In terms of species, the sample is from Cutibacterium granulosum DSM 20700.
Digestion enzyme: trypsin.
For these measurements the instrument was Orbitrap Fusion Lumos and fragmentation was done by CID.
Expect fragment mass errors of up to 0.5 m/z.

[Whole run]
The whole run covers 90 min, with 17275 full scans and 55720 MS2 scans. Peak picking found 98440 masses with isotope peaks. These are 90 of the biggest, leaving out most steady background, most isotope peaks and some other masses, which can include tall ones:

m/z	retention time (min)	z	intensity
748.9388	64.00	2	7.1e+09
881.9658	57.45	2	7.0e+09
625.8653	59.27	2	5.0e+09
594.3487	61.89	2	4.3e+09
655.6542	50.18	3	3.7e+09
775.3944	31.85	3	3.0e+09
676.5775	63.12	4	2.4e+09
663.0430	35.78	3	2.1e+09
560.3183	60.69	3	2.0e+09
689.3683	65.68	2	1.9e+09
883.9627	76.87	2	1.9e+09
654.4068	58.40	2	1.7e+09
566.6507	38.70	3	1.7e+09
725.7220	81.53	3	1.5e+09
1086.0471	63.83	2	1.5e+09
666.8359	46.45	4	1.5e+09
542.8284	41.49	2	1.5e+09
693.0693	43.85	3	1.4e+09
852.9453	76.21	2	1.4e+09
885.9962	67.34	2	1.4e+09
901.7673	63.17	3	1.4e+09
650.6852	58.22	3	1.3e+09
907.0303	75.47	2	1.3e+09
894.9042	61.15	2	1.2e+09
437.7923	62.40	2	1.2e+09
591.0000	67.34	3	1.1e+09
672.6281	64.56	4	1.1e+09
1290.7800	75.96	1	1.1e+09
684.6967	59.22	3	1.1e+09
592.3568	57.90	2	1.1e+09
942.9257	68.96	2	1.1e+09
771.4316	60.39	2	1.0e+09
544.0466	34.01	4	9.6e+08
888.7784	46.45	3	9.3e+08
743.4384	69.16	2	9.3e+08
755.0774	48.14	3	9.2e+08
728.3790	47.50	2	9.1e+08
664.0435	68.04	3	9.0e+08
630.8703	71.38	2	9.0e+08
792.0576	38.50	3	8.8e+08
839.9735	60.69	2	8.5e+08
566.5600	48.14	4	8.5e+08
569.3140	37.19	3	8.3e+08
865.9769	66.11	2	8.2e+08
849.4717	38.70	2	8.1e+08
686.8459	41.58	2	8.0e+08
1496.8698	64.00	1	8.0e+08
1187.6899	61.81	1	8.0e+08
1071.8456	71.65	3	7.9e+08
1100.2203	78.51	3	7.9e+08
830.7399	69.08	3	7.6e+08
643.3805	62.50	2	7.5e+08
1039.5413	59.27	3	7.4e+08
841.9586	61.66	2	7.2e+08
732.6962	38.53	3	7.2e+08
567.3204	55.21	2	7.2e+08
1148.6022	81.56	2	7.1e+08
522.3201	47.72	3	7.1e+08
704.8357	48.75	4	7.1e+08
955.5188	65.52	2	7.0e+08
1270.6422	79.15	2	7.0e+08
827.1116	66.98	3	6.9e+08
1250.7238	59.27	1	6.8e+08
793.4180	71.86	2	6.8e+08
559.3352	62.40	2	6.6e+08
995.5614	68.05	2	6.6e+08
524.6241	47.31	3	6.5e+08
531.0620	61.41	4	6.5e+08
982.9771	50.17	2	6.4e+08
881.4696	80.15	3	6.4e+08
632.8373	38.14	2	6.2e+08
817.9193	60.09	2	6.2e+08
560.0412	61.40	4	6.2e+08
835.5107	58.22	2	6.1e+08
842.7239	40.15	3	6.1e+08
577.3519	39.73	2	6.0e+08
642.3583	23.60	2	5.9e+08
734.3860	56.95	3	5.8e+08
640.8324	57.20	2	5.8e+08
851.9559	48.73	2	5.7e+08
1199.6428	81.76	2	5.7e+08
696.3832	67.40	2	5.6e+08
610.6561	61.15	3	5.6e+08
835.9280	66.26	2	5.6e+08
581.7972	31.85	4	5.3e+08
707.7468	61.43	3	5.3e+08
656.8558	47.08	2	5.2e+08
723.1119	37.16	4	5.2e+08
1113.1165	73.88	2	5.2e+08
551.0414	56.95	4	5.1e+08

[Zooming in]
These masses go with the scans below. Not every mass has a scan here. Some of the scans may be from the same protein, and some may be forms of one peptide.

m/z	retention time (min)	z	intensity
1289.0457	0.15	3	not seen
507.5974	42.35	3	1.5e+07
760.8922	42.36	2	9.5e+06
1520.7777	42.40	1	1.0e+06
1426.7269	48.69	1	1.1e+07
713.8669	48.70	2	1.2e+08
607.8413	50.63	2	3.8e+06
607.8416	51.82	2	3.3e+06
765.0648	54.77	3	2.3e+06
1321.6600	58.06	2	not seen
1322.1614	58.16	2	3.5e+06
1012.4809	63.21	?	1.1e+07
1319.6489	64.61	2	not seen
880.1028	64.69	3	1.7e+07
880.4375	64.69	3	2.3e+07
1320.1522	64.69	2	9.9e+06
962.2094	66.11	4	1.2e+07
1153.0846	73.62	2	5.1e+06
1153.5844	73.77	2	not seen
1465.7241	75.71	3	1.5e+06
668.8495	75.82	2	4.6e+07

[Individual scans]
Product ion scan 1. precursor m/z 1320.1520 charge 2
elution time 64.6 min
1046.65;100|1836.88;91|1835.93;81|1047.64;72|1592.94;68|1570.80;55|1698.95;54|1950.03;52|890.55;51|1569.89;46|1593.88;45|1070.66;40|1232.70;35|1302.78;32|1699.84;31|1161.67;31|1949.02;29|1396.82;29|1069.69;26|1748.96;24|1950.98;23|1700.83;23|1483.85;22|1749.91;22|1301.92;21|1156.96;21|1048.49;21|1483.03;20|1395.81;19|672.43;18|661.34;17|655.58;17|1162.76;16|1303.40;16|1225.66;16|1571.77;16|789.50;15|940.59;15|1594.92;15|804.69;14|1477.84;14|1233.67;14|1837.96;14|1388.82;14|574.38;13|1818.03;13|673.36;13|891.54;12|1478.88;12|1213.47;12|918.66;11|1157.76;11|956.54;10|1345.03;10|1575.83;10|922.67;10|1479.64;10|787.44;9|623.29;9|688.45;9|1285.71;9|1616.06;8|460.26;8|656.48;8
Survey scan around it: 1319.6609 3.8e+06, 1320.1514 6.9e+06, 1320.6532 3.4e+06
Assigned peaks: y6 at 688.45 | y7 +T at 789.50 | y8 +T at 890.55 | y10 +GV at 1046.65 | y11 +D at 1161.67 | y12 +A at 1232.70 | y13 +Y at 1395.81 | y15 +SS at 1569.89 | y16 +E at 1698.95 | y17 +H at 1835.93 | y17(2+) at 918.66 | y18 +I at 1949.02 | y22(2+) at 1213.47 | b8 at 940.59 | b9 +E at 1069.69 | b13 at 1477.84 | b14 +D at 1592.94 | b16 +GV at 1748.96 | b6-H2O at 672.43 | b8-H2O at 922.67 | b11-H2O at 1225.66 | b12-H2O at 1388.82 | b14-NH3 at 1575.83 | y5 or b5-NH3 at 574.38 | y8 13C at 891.54 | y10 13C at 1047.64 | y11 13C at 1162.76 | y12 13C at 1233.67 | b13 13C at 1478.88 | y15 13C at 1570.80 | b14 13C at 1593.88 | y16 13C at 1699.84 | b16 13C at 1749.91 | y17 13C at 1836.88
Peptide: NVLYTVIHESSYADGVTTNWAAAR as its M+1 isotope (0.99)
Source protein: Aminopeptidase (L860_08900, A0A9X5R087)

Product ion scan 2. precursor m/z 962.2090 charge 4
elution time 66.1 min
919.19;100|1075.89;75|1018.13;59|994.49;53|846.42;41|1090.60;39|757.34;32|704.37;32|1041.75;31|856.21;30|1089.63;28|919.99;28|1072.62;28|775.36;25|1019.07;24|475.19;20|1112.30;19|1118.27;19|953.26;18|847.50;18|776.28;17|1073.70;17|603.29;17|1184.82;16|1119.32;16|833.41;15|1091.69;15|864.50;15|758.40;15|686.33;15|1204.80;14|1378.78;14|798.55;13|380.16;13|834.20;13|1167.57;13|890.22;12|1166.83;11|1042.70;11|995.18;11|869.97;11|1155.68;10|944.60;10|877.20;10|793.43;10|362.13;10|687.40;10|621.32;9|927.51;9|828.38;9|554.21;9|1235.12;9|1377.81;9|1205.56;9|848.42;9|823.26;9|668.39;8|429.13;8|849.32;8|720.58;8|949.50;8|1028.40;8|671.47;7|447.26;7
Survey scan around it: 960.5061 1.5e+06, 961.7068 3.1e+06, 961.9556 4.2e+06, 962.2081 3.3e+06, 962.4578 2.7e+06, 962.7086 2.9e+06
Assigned peaks: y12 at 1089.63 | y13 +N[+0.9840] at 1204.80 | y14(2+) +H at 671.47 | y22(2+) at 1166.83 | y23(2+) +H at 1235.12 | y26(2+) +PGM at 1377.81 | y28(3+) +LL at 994.49 | y29(3+) +A at 1018.13 | y33(3+) at 1155.68 | y34(3+) +S at 1184.82 | b3 +EYS at 380.16 | b5 +LQ at 621.32 | b7 +TA at 793.43 | b8 +A at 864.50 | b10 +LL at 1090.60 | b14(2+) at 757.34 | y10-H2O at 927.51 | b3-H2O at 362.13 | b4-H2O at 475.19 | b6-H2O at 704.37 | b7-H2O at 775.36 | b8-H2O at 846.42 | a9 at 949.50 | b24(3+) or y26(3+) at 919.19 | y30(3+) or b19(2+) at 1041.75 | b10-H2O or y12-NH3 at 1072.62 | b8-H2O 13C at 847.50 | b10 13C at 1091.69
Peptide: EYSLQTAALLPGMHPWVTSQYEHN[+0.9840]GSNASGGGVLDR as its M+2 isotope (0.90)
Source protein: Aminopeptidase (L860_08900, A0A9X5R087)

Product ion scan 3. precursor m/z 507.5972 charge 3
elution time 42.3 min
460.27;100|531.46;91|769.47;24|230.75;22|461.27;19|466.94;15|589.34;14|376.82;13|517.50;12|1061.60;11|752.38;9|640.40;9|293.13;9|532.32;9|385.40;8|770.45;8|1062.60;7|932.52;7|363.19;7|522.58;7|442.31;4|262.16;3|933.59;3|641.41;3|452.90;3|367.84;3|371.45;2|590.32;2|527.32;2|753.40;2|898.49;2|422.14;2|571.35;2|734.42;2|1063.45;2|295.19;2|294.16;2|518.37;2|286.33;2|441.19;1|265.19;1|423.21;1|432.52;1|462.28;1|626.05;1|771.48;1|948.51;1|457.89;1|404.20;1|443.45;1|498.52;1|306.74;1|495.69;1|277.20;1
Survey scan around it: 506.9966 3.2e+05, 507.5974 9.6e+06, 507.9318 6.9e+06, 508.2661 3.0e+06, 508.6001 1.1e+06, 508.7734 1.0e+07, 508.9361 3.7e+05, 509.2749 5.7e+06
Assigned peaks: y2 +SR at 262.16 | y3 +T at 363.19 | y4 +P at 460.27 | y4(2+) at 230.75 | y5 +E at 589.34 | y6 +Y at 752.38 | y6(2+) at 376.82 | b4 at 527.32 | b5 +L at 640.40 | b6 +E at 769.47 | b6(2+) at 385.40 | b7 +Y at 932.52 | b7(2+) at 466.94 | b8 +E at 1061.60 | b8(2+) at 531.46 | y4-H2O at 442.31 | y6-H2O(2+) at 367.84 | y4-H2O 13C at 443.45 | y4 13C at 461.27 | y5 13C at 590.32 | b5 13C at 641.41 | y6 13C at 753.40 | b6 13C at 770.45 | b7 13C at 933.59 | b8 13C at 1062.60
Peptide: LHYLLEYEPTSR (0.99)
Source protein: Aminopeptidase (L860_08900, A0A9X5R087)

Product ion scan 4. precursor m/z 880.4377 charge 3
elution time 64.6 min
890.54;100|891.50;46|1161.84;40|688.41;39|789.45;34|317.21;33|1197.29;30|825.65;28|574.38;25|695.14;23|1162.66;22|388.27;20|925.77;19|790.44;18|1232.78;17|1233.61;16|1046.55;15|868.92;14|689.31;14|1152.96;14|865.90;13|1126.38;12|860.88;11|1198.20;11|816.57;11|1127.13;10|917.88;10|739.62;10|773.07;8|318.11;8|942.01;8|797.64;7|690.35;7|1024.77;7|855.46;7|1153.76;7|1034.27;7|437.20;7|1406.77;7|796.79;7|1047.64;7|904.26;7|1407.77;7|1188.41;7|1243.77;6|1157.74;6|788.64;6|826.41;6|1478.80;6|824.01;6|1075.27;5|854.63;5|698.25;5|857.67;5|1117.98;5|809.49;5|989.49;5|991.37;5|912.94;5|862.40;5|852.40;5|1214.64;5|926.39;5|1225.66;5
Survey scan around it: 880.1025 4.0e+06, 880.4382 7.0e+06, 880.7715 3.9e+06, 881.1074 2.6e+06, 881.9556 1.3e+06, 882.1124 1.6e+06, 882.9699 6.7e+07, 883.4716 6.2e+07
Assigned peaks: y3 +AAR at 317.21 | y4 +A at 388.27 | y5 +W at 574.38 | y6 +N at 688.41 | y7 +T at 789.45 | y8 +T at 890.54 | y9 +V at 989.49 | y10 +G at 1046.55 | y20(2+) at 1075.27 | b11 at 1243.77 | b12 +Y at 1406.77 | b13(2+) +A at 739.62 | b15(2+) +DG at 825.65 | b17(2+) +VT at 925.77 | b20(2+) +TNW at 1126.38 | b21(2+) +A at 1161.84 | b22(2+) +A at 1197.29 | y12-H2O at 1214.64 | b11-H2O at 1225.66 | b12-H2O(2+) at 695.14 | b15-H2O(2+) at 816.57 | b16-H2O(2+) at 865.90 | b23(2+) or y12 at 1232.78 | y6 13C at 689.31 | y7 13C at 790.44 | y8 13C at 891.50 | y10 13C at 1047.64 | b12 13C at 1407.77
Peptide: NVLYTVIHESSYADGVTTNWAAAR as its M+1 isotope (0.95)
Source protein: Aminopeptidase (L860_08900, A0A9X5R087)

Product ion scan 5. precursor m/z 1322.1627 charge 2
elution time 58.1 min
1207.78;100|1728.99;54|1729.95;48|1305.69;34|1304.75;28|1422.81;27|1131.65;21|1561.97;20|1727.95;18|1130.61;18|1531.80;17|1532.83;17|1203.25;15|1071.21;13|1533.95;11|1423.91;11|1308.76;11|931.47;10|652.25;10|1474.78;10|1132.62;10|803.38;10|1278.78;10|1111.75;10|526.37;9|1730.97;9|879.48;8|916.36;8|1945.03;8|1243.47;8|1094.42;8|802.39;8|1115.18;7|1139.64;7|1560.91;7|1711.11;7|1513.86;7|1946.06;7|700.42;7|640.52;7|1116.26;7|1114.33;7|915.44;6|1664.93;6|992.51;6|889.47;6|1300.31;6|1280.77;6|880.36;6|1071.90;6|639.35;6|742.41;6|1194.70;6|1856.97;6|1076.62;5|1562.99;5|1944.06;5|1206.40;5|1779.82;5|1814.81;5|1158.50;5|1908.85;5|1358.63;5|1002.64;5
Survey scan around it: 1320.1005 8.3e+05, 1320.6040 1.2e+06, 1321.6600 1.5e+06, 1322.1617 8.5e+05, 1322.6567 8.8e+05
Assigned peaks: y4 at 526.37 | y5 +L at 639.35 | y6 +Y at 802.39 | y7 +E at 931.47 | y8 +A at 1002.64 | y9 +Q at 1130.61 | y13 at 1474.78 | y14 +G at 1531.80 | y16 +PV at 1727.95 | y17 +E at 1856.97 | y18 +S at 1944.06 | y21(2+) +SPV at 1114.33 | b10 at 915.44 | b12 +PV at 1111.75 | y14-H2O at 1513.86 | b15-H2O at 1308.76 | y14 13C at 1532.83
Peptide: GTGLSSPVSEPVGSAADQAEYLTHLR as its M+1 isotope (0.90)
Source protein: Aminopeptidase (L860_08900, A0A9X5R087)

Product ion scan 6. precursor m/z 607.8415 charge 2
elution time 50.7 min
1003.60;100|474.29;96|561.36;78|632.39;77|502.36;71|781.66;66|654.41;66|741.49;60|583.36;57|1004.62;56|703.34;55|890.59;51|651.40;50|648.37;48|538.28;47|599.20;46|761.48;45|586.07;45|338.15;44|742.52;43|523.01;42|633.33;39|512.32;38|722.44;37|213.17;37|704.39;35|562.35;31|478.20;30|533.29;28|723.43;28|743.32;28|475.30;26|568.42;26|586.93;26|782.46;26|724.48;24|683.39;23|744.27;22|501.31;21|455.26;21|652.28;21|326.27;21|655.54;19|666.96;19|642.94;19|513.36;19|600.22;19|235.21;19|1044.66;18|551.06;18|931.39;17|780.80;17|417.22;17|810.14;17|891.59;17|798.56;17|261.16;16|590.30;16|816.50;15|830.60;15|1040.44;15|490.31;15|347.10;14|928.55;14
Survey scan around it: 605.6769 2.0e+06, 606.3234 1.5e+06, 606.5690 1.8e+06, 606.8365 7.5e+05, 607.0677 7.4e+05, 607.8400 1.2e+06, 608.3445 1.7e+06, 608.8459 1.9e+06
Assigned peaks: y3 +ELR at 417.22 | y4 +G at 474.29 | y5 +S at 561.36 | y6 +A at 632.39 | y7 +A at 703.34 | y8 +L at 816.50 | y9 +D at 931.39 | y10 +L at 1044.66 | y10(2+) at 523.01 | b5 at 512.32 | b6 +A at 583.36 | b7 +A at 654.41 | b8 +S at 741.49 | b9 +G at 798.56 | b11 +EL at 1040.44 | precursor-H2O(2+) at 599.20 | y4 13C at 475.30 | y5 13C at 562.35 | y6 13C at 633.33 | b7 13C at 655.54
Peptide: AVLDLAASGELR (0.99)
Source protein: Aminopeptidase (L860_08900, A0A9X5R087)

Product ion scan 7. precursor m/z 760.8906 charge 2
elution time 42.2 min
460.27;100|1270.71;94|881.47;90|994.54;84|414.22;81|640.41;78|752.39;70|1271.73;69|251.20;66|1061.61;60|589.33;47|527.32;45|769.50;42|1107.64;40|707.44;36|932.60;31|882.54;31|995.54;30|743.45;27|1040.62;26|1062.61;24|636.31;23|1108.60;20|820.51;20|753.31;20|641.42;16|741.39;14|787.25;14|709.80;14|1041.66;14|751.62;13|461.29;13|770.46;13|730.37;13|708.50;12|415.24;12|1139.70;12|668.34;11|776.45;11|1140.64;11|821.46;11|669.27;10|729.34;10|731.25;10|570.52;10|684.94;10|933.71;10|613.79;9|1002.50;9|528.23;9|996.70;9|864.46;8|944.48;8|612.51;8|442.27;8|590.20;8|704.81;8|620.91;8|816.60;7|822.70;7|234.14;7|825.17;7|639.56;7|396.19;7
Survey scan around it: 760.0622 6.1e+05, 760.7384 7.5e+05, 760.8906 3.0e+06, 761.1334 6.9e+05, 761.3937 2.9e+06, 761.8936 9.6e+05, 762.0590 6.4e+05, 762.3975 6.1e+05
Same neutral mass as scan 3, at another charge and at about the same time. Recurring here: that scan's b4, b5, b6, b7, b8, y4, y5 and y6.
Assigned peaks: y4 at 460.27 | y5 +E at 589.33 | y6 +Y at 752.39 | y7 +E at 881.47 | y8 +L at 994.54 | y9 +L at 1107.64 | y10 +Y at 1270.71 | y11(2+) +H at 704.81 | b2 +LH at 251.20 | b3 +Y at 414.22 | b4 +L at 527.32 | b5 +L at 640.41 | b6 +E at 769.50 | b7 +Y at 932.60 | b8 +E at 1061.61 | y4-H2O at 442.27 | y7-NH3 at 864.46 | b2-NH3 at 234.14 | b3-H2O at 396.19 | a5 at 612.51 | b3 13C at 415.24 | y4 13C at 461.29 | b4 13C at 528.23 | y5 13C at 590.20 | b5 13C at 641.42 | y6 13C at 753.31 | b6 13C at 770.46 | y7 13C at 882.54 | b7 13C at 933.71 | y8 13C at 995.54 | b8 13C at 1062.61 | y9 13C at 1108.60 | y10 13C at 1271.73
Peptide: LHYLLEYEPTSR (0.99)
Source protein: Aminopeptidase (L860_08900, A0A9X5R087)

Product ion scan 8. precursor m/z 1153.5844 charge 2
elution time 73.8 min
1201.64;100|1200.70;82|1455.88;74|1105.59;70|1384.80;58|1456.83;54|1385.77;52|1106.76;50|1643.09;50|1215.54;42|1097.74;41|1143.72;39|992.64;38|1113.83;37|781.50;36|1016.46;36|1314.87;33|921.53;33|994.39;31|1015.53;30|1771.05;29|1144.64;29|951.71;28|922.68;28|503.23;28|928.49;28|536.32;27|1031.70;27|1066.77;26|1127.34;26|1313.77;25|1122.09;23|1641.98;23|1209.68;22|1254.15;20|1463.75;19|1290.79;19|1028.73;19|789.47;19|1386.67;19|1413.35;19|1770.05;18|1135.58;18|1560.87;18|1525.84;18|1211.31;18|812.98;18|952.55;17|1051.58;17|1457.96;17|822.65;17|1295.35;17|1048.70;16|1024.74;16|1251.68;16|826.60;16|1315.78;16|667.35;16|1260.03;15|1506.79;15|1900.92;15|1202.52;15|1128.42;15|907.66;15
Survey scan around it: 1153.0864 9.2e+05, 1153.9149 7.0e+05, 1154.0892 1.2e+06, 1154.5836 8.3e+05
Assigned peaks: y5 at 667.35 | y7 +GG at 781.50 | y8 +F at 928.49 | y9 +S at 1015.53 | y10 +Q at 1143.72 | y11 +G at 1200.70 | y12 +L at 1313.77 | y13 +A at 1384.80 | y14 +A at 1455.88 | y15 +W at 1641.98 | y16 +Q at 1770.05 | b5 at 536.32 | b8 +QWA at 921.53 | b9 +A at 992.64 | b10 +L at 1105.59 | b12 +GQ at 1290.79 | b14-H2O at 1506.79 | b10 13C at 1106.76 | y13 13C at 1385.77 | y14 13C at 1456.83
Peptide: HLGVEQWAALGQSFGGFTMLR as its M+1 isotope (0.99)
Source protein: Aminopeptidase (L860_08900, A0A9X5R087)

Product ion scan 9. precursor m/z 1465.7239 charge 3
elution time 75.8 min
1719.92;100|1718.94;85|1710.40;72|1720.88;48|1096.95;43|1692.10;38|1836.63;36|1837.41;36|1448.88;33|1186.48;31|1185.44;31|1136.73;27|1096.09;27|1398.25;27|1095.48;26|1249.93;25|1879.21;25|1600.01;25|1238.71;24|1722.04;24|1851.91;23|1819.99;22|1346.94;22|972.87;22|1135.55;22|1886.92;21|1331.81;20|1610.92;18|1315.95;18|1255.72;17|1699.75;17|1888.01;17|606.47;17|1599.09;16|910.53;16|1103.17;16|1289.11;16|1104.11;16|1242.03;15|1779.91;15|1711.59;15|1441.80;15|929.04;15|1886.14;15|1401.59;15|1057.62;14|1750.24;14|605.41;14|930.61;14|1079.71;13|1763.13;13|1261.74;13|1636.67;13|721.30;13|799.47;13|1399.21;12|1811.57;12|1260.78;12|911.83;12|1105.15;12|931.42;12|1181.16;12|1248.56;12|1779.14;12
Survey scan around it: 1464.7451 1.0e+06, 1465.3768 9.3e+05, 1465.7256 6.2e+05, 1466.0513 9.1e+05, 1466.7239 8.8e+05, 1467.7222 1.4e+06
Assigned peaks: y5 at 605.41 | y9 at 1135.55 | y10 +I at 1248.56 | y15 at 1718.94 | b11 at 1260.78 | b24(2+) at 1289.11 | b10-NH3 at 1057.62 | b13-NH3 at 1441.80 | y15 13C at 1719.92
Peptide: DVAQIIAEHPWPTLYDADALAASQVPC[+57.0215]AAAIYHDDAYVPR as its M+1 isotope (0.75)
Source protein: Aminopeptidase (L860_08900, A0A9X5R087), if the peptide is right

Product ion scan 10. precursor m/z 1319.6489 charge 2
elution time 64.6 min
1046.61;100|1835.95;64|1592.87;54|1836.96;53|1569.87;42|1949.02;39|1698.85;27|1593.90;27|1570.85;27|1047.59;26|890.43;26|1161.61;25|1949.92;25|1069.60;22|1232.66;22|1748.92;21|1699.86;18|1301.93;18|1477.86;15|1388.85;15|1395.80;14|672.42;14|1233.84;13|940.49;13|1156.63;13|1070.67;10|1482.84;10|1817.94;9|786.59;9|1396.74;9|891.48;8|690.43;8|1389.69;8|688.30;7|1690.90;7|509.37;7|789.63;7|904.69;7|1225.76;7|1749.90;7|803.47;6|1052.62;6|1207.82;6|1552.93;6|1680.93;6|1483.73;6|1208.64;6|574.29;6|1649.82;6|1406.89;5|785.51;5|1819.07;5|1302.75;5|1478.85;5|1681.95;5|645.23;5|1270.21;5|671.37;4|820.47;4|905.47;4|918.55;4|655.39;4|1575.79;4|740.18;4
Assigned peaks: y6 at 688.30 | y7 +T at 789.63 | y8 +T at 890.43 | y10 +GV at 1046.61 | y11 +D at 1161.61 | y12 +A at 1232.66 | y13 +Y at 1395.80 | y14 +S at 1482.84 | y15 +S at 1569.87 | y16 +E at 1698.85 | y17 +H at 1835.95 | y17(2+) at 918.55 | y18 +I at 1949.02 | b6 at 690.43 | b7 +I at 803.47 | b8 +H at 940.49 | b9 +E at 1069.60 | b10 +S at 1156.63 | b12 +SY at 1406.89 | b13 +A at 1477.86 | b14 +D at 1592.87 | b15 +G at 1649.82 | b16 +V at 1748.92 | y6-NH3 at 671.37 | y16-H2O at 1680.93 | y17-H2O at 1817.94 | b6-H2O at 672.42 | b7-H2O at 785.51 | b7-NH3 at 786.59 | b9-NH3 at 1052.62 | b11-H2O at 1225.76 | b12-H2O at 1388.85 | b14-NH3 at 1575.79 | y8 13C at 891.48 | y10 13C at 1047.59 | b9 13C at 1070.67 | y12 13C at 1233.84 | y13 13C at 1396.74 | b13 13C at 1478.85 | y14 13C at 1483.73 | y15 13C at 1570.85 | b14 13C at 1593.90 | y16-H2O 13C at 1681.95 | y16 13C at 1699.86 | b16 13C at 1749.90 | y17-H2O 13C at 1819.07 | y17 13C at 1836.96 | y18 13C at 1949.92
Peptide: NVLYTVIHESSYADGVTTNWAAAR (0.99)
Source protein: Aminopeptidase (L860_08900, A0A9X5R087)

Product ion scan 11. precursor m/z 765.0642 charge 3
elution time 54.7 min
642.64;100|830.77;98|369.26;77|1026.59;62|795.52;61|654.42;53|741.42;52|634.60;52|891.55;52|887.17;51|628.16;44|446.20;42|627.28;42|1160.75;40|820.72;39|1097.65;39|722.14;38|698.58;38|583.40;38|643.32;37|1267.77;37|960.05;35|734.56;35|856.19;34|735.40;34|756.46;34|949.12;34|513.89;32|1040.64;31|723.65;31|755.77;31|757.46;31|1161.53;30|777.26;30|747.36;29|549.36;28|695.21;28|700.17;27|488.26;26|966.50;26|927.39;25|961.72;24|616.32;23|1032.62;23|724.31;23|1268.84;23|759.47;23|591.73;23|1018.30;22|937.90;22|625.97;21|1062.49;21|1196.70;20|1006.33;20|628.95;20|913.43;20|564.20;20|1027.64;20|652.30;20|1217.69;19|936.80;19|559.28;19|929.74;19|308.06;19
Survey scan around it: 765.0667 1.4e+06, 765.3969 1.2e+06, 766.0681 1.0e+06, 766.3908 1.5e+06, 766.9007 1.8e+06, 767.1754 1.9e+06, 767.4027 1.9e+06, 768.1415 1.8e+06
Compared with scan 6, this peptide measures about 1078.50 Da heavier. Shared peaks include scan 6's b6, b7, b8 and b11. Shifted by that mass, divided by the ion's charge: that scan's y10(2+) to 1062.49 (y21(2+) here).
Assigned peaks: y4 at 446.20 | y7 +DPV at 757.46 | y10 +PN[+0.9840]G at 1026.59 | y10(2+) at 513.89 | y11 +A at 1097.65 | y11(2+) at 549.36 | y12(2+) +R at 627.28 | y15(2+) +GEL at 777.26 | y16(2+) +S at 820.72 | y17(2+) +A at 856.19 | y18(2+) +A at 891.55 | y21(2+) +LDL at 1062.49 | b6 at 583.40 | b7 +A at 654.42 | b8 +S at 741.42 | b10 +GE at 927.39 | b11 +L at 1040.64 | b12 +R at 1196.70 | b13 +A at 1267.77 | b13(2+) at 634.60 | precursor-H2O(3+) at 759.47 | y10 13C at 1027.64 | b13 13C at 1268.84
Peptide: AVLDLAASGELRAPN[+0.9840]GDPVSPSR (0.85)
Source protein: Aminopeptidase (L860_08900, A0A9X5R087)

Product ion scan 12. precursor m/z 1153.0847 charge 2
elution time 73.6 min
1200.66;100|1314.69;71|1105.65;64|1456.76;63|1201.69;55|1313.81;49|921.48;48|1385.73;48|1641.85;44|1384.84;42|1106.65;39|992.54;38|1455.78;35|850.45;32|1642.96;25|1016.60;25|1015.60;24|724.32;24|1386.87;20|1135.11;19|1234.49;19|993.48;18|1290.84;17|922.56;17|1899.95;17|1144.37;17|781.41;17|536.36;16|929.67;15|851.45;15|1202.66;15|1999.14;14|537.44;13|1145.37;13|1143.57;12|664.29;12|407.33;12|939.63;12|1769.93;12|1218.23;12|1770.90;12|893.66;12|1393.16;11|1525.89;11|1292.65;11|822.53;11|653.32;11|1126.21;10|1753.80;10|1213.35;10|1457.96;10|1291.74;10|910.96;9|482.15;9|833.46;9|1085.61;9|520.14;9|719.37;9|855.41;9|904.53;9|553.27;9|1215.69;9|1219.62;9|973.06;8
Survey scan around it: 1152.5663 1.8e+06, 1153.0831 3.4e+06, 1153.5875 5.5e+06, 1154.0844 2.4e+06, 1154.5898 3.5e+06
Assigned peaks: y6 at 724.32 | y7 +G at 781.41 | y9 +SF at 1015.60 | y10 +Q at 1143.57 | y11 +G at 1200.66 | y12 +L at 1313.81 | y13 +A at 1384.84 | y14 +A at 1455.78 | y15 +W at 1641.85 | y16 +Q at 1769.93 | b4 at 407.33 | b5 +E at 536.36 | b6 +Q at 664.29 | b7 +W at 850.45 | b8 +A at 921.48 | b9 +A at 992.54 | b10 +L at 1105.65 | b12 +GQ at 1290.84 | b7-NH3 at 833.46 | b8-NH3 at 904.53 | a7 at 822.53 | b17(2+) or a8 at 893.66 | precursor-H2O(2+) at 1144.37 | b7 13C at 851.45 | b8 13C at 922.56 | b9 13C at 993.48 | b10 13C at 1106.65 | y11 13C at 1201.69 | b12 13C at 1291.74 | y15 13C at 1642.96 | y16 13C at 1770.90
Peptide: HLGVEQWAALGQSFGGFTMLR (0.99)
Source protein: Aminopeptidase (L860_08900, A0A9X5R087)

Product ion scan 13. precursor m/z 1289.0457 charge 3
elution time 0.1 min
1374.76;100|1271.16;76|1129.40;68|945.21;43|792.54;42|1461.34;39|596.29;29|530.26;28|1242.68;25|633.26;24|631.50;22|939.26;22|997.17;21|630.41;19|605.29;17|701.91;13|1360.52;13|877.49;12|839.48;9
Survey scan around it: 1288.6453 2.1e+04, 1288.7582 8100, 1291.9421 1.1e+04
Assigned peaks: no assignments
Peptide: no confident match

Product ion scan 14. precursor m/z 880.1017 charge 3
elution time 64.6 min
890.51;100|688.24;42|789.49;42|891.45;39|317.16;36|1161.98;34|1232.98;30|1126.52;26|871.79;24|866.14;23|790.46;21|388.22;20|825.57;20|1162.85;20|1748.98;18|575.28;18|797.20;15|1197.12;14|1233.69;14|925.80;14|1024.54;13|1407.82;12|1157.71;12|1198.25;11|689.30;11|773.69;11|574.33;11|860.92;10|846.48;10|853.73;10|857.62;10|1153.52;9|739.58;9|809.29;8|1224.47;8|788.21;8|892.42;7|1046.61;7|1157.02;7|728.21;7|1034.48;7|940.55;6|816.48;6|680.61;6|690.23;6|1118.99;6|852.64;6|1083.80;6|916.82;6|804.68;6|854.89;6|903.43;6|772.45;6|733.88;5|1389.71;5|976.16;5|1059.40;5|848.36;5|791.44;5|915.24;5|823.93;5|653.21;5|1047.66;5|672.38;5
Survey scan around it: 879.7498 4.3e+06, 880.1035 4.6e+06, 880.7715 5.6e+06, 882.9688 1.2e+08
The same neutral mass as scan 10, at another charge and at about the same time. Recurring here: scan 10's b8, b16, y6, y7, y8 and y10.
Assigned peaks: y3 +AAR at 317.16 | y4 +A at 388.22 | y5 +W at 574.33 | y6 +N at 688.24 | y7 +T at 789.49 | y8 +T at 890.51 | y10 +GV at 1046.61 | y22(3+) at 809.29 | b8 at 940.55 | b13(2+) at 739.58 | b14(2+) +D at 797.20 | b15(2+) +G at 825.57 | b16 +V at 1748.98 | b17(2+) +T at 925.80 | b18(2+) +T at 976.16 | b20(2+) +NW at 1126.52 | b21(2+) +A at 1161.98 | b22(2+) +A at 1197.12 | b23(2+) +A at 1232.98 | y7-NH3 at 772.45 | b6-H2O at 672.38 | b12-NH3 at 1389.71 | b15-H2O(2+) at 816.48 | b16-H2O(2+) at 866.14 | y6 13C at 689.30 | y7 13C at 790.46 | y8 13C at 891.45 | y10 13C at 1047.66
Peptide: NVLYTVIHESSYADGVTTNWAAAR (0.99)
Source protein: Aminopeptidase (L860_08900, A0A9X5R087)

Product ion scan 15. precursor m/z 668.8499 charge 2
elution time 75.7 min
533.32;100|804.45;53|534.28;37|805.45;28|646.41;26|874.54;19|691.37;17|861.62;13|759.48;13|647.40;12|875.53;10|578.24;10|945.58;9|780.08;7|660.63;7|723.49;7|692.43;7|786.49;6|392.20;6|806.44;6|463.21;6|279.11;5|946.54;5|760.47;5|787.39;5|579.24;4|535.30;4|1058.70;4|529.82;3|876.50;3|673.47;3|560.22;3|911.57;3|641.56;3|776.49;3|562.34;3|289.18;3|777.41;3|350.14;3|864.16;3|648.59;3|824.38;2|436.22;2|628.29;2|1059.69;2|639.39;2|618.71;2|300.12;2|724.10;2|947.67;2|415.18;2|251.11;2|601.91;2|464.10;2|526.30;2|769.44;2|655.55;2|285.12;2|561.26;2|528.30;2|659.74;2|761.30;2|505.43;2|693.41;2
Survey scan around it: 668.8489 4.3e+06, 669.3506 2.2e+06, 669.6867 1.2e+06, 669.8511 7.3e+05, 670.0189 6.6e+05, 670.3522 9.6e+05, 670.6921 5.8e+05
Assigned peaks: y3 +GGR at 289.18 | y4 +F at 436.22 | y5 +P at 533.32 | y6 +L at 646.41 | y7 +L at 759.48 | y8 +D at 874.54 | y9 +A at 945.58 | y10 +L at 1058.70 | y10(2+) at 529.82 | b2 +YD at 279.11 | b3 +L at 392.20 | b4 +A at 463.21 | b5 +D at 578.24 | b6 +L at 691.37 | b7 +L at 804.45 | b5-H2O at 560.22 | b6-H2O at 673.47 | b7-H2O at 786.49 | a2 at 251.11 | a7 at 776.49 | b4 13C at 464.10 | y5 13C at 534.28 | b5 13C at 579.24 | y6 13C at 647.40 | b6 13C at 692.43 | y7 13C at 760.47 | b7 13C at 805.45 | y8 13C at 875.53 | y9 13C at 946.54 | y10 13C at 1059.69
Peptide: YDLADLLPFGGR (0.99)
Source protein: Aminopeptidase (L860_08900, A0A9X5R087)

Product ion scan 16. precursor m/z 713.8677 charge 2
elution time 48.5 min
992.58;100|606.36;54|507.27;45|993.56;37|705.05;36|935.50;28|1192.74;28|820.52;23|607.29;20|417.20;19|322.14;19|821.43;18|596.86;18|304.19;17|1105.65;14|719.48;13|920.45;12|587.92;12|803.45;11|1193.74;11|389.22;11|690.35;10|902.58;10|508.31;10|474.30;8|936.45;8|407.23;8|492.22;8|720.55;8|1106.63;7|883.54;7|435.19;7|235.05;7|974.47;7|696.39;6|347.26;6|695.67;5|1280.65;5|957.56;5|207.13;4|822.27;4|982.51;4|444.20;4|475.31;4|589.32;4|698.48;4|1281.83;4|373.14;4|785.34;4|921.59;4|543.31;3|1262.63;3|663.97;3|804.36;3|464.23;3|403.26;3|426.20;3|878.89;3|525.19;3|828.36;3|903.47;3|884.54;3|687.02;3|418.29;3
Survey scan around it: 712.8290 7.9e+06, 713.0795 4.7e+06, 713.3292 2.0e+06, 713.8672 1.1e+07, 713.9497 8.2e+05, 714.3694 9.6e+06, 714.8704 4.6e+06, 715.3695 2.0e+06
Assigned peaks: y3 +TVK at 347.26 | y4 +C[+57.0215] at 507.27 | y5 +V at 606.36 | y6 +I at 719.48 | y7 +T at 820.52 | y8 +D at 935.50 | y9 +G at 992.58 | y10 +L at 1105.65 | y11 +S at 1192.74 | y11(2+) at 596.86 | b2 +YA at 235.05 | b3 +S at 322.14 | b4 +L at 435.19 | b5 +G at 492.22 | b9 at 920.45 | b12 +C[+57.0215]TV at 1280.65 | y9-H2O at 974.47 | y11-H2O(2+) at 587.92 | b3-H2O at 304.19 | b4-H2O at 417.20 | b5-H2O at 474.30 | b7-H2O at 690.35 | b9-H2O at 902.58 | b12-H2O at 1262.63 | a2 at 207.13 | a4 at 407.23 | a5 at 464.23 | b8-H2O or y7-NH3 at 803.45 | precursor-H2O(2+) at 705.05 | b4-H2O 13C at 418.29 | y4 13C at 508.31 | y6 13C at 720.55 | b9 13C at 921.59 | y8 13C at 936.45 | y9 13C at 993.56 | y10 13C at 1106.63 | y11 13C at 1193.74 | b12 13C at 1281.83
Peptide: YASLGDTIVC[+57.0215]TVK (0.99)
Source protein: Large ribosomal subunit protein uL14 (rplN, U1G9R4)

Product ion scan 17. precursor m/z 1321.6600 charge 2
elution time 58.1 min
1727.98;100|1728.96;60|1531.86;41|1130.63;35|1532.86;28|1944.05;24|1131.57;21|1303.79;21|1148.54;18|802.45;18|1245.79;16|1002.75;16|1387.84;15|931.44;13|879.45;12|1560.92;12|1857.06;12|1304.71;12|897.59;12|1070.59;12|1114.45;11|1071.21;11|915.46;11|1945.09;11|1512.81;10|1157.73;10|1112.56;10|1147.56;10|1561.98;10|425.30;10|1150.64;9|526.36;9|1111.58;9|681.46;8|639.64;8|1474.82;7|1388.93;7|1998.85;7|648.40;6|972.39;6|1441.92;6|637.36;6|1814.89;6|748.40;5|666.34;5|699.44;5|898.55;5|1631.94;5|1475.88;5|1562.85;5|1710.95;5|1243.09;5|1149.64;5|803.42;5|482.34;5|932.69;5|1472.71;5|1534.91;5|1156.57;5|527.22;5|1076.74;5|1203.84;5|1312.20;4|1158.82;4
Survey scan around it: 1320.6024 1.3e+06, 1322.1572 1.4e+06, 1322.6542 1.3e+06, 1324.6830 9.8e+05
Assigned peaks: y3 +HLR at 425.30 | y4 +T at 526.36 | y5 +L at 639.64 | y6 +Y at 802.45 | y7 +E at 931.44 | y8 +A at 1002.75 | y9 +Q at 1130.63 | y10 +D at 1245.79 | y12 +AA at 1387.84 | y13 +S at 1474.82 | y14 +G at 1531.86 | y16 +PV at 1727.98 | y17 +E at 1857.06 | y18 +S at 1944.05 | y20(2+) +PV at 1070.59 | y21(2+) +S at 1114.45 | y22(2+) +S at 1157.73 | b8 at 699.44 | b10 +SE at 915.46 | b12 +PV at 1111.58 | b17 at 1512.81 | y9-H2O at 1112.56 | y16-NH3 at 1710.95 | b8-H2O at 681.46 | b10-H2O at 897.59 | b13-H2O at 1150.64 | y6 13C at 803.42 | b10-H2O 13C at 898.55 | y9 13C at 1131.57 | y12 13C at 1388.93 | y13 13C at 1475.88 | y14 13C at 1532.86 | y16 13C at 1728.96 | y18 13C at 1945.09
Peptide: GTGLSSPVSEPVGSAADQAEYLTHLR (0.99)
Source protein: Aminopeptidase (L860_08900, A0A9X5R087)

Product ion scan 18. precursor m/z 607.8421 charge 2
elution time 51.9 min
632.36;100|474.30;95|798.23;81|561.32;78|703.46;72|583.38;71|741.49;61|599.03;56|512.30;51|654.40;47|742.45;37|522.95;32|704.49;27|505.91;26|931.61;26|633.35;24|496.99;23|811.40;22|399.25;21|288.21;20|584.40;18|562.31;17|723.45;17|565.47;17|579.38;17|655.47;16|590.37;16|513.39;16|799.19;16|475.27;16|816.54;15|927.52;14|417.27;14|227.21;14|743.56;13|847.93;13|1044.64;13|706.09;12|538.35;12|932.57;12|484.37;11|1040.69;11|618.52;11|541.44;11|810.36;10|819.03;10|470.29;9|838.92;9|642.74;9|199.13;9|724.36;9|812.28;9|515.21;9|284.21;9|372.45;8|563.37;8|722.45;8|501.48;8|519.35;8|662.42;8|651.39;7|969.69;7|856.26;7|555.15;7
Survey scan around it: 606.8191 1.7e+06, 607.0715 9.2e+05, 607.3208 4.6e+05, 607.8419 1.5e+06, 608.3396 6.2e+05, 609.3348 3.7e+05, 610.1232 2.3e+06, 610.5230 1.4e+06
Same precursor as scan 6. The peaks in common include that scan's y4, y5, y6, y7, y8, y9, y10 and y10(2+).
Assigned peaks: y2 +LR at 288.21 | y3 +E at 417.27 | y4 +G at 474.30 | y5 +S at 561.32 | y6 +A at 632.36 | y7 +A at 703.46 | y8 +L at 816.54 | y9 +D at 931.61 | y10 +L at 1044.64 | y10(2+) at 522.95 | b3 +AVL at 284.21 | b4 +D at 399.25 | b5 +L at 512.30 | b6 +A at 583.38 | b7 +A at 654.40 | b8 +S at 741.49 | b10 +GE at 927.52 | b11 +L at 1040.69 | b8-H2O at 723.45 | a5 at 484.37 | precursor-H2O(2+) at 599.03 | y4 13C at 475.27 | b5 13C at 513.39 | y5 13C at 562.31 | b6 13C at 584.40 | y6 13C at 633.35 | b7 13C at 655.47 | y7 13C at 704.49 | b8-H2O 13C at 724.36 | b8 13C at 742.45 | y9 13C at 932.57
Peptide: AVLDLAASGELR (0.99)
Source protein: Aminopeptidase (L860_08900, A0A9X5R087)

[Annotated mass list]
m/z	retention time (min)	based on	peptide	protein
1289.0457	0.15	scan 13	unknown	-
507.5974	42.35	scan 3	LHYLLEYEPTSR	Aminopeptidase (A0A9X5R087)
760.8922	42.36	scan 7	LHYLLEYEPTSR	Aminopeptidase (A0A9X5R087)
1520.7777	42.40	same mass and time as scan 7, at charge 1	LHYLLEYEPTSR	Aminopeptidase (A0A9X5R087)
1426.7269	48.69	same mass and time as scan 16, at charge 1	YASLGDTIVC[+57.0215]TVK	rplN
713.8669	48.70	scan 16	YASLGDTIVC[+57.0215]TVK	rplN
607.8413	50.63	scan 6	AVLDLAASGELR	Aminopeptidase (A0A9X5R087)
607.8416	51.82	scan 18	AVLDLAASGELR	Aminopeptidase (A0A9X5R087)
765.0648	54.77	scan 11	AVLDLAASGELRAPN[+0.9840]GDPVSPSR	Aminopeptidase (A0A9X5R087)
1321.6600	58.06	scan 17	GTGLSSPVSEPVGSAADQAEYLTHLR	Aminopeptidase (A0A9X5R087)
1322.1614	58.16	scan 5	GTGLSSPVSEPVGSAADQAEYLTHLR as its M+1 isotope	Aminopeptidase (A0A9X5R087)
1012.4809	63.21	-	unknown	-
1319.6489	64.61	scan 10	NVLYTVIHESSYADGVTTNWAAAR	Aminopeptidase (A0A9X5R087)
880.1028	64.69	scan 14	NVLYTVIHESSYADGVTTNWAAAR	Aminopeptidase (A0A9X5R087)
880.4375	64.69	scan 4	NVLYTVIHESSYADGVTTNWAAAR as its M+1 isotope	Aminopeptidase (A0A9X5R087)
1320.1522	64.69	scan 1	NVLYTVIHESSYADGVTTNWAAAR as its M+1 isotope	Aminopeptidase (A0A9X5R087)
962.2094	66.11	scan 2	EYSLQTAALLPGMHPWVTSQYEHN[+0.9840]GSNASGGGVLDR as its M+2 isotope	Aminopeptidase (A0A9X5R087)
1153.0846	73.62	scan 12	HLGVEQWAALGQSFGGFTMLR	Aminopeptidase (A0A9X5R087)
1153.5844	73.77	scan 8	HLGVEQWAALGQSFGGFTMLR as its M+1 isotope	Aminopeptidase (A0A9X5R087)
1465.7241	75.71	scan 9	DVAQIIAEHPWPTLYDADALAASQVPC[+57.0215]AAAIYHDDAYVPR as its M+1 isotope (uncertain)	Aminopeptidase (A0A9X5R087), if the peptide is right
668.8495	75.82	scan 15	YDLADLLPFGGR	Aminopeptidase (A0A9X5R087)

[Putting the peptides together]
- Scans 1, 2, 3, 4, 5, 6, 7, 8, 10, 11, 12, 14, 15, 17 and 18: 8 peptides of Aminopeptidase (L860_08900, A0A9X5R087). These scans cover residues 90-115, 129-149, 205-227, 244-255, 259-294 and 368-403 of its 414 residues. Scan 9 may belong here too.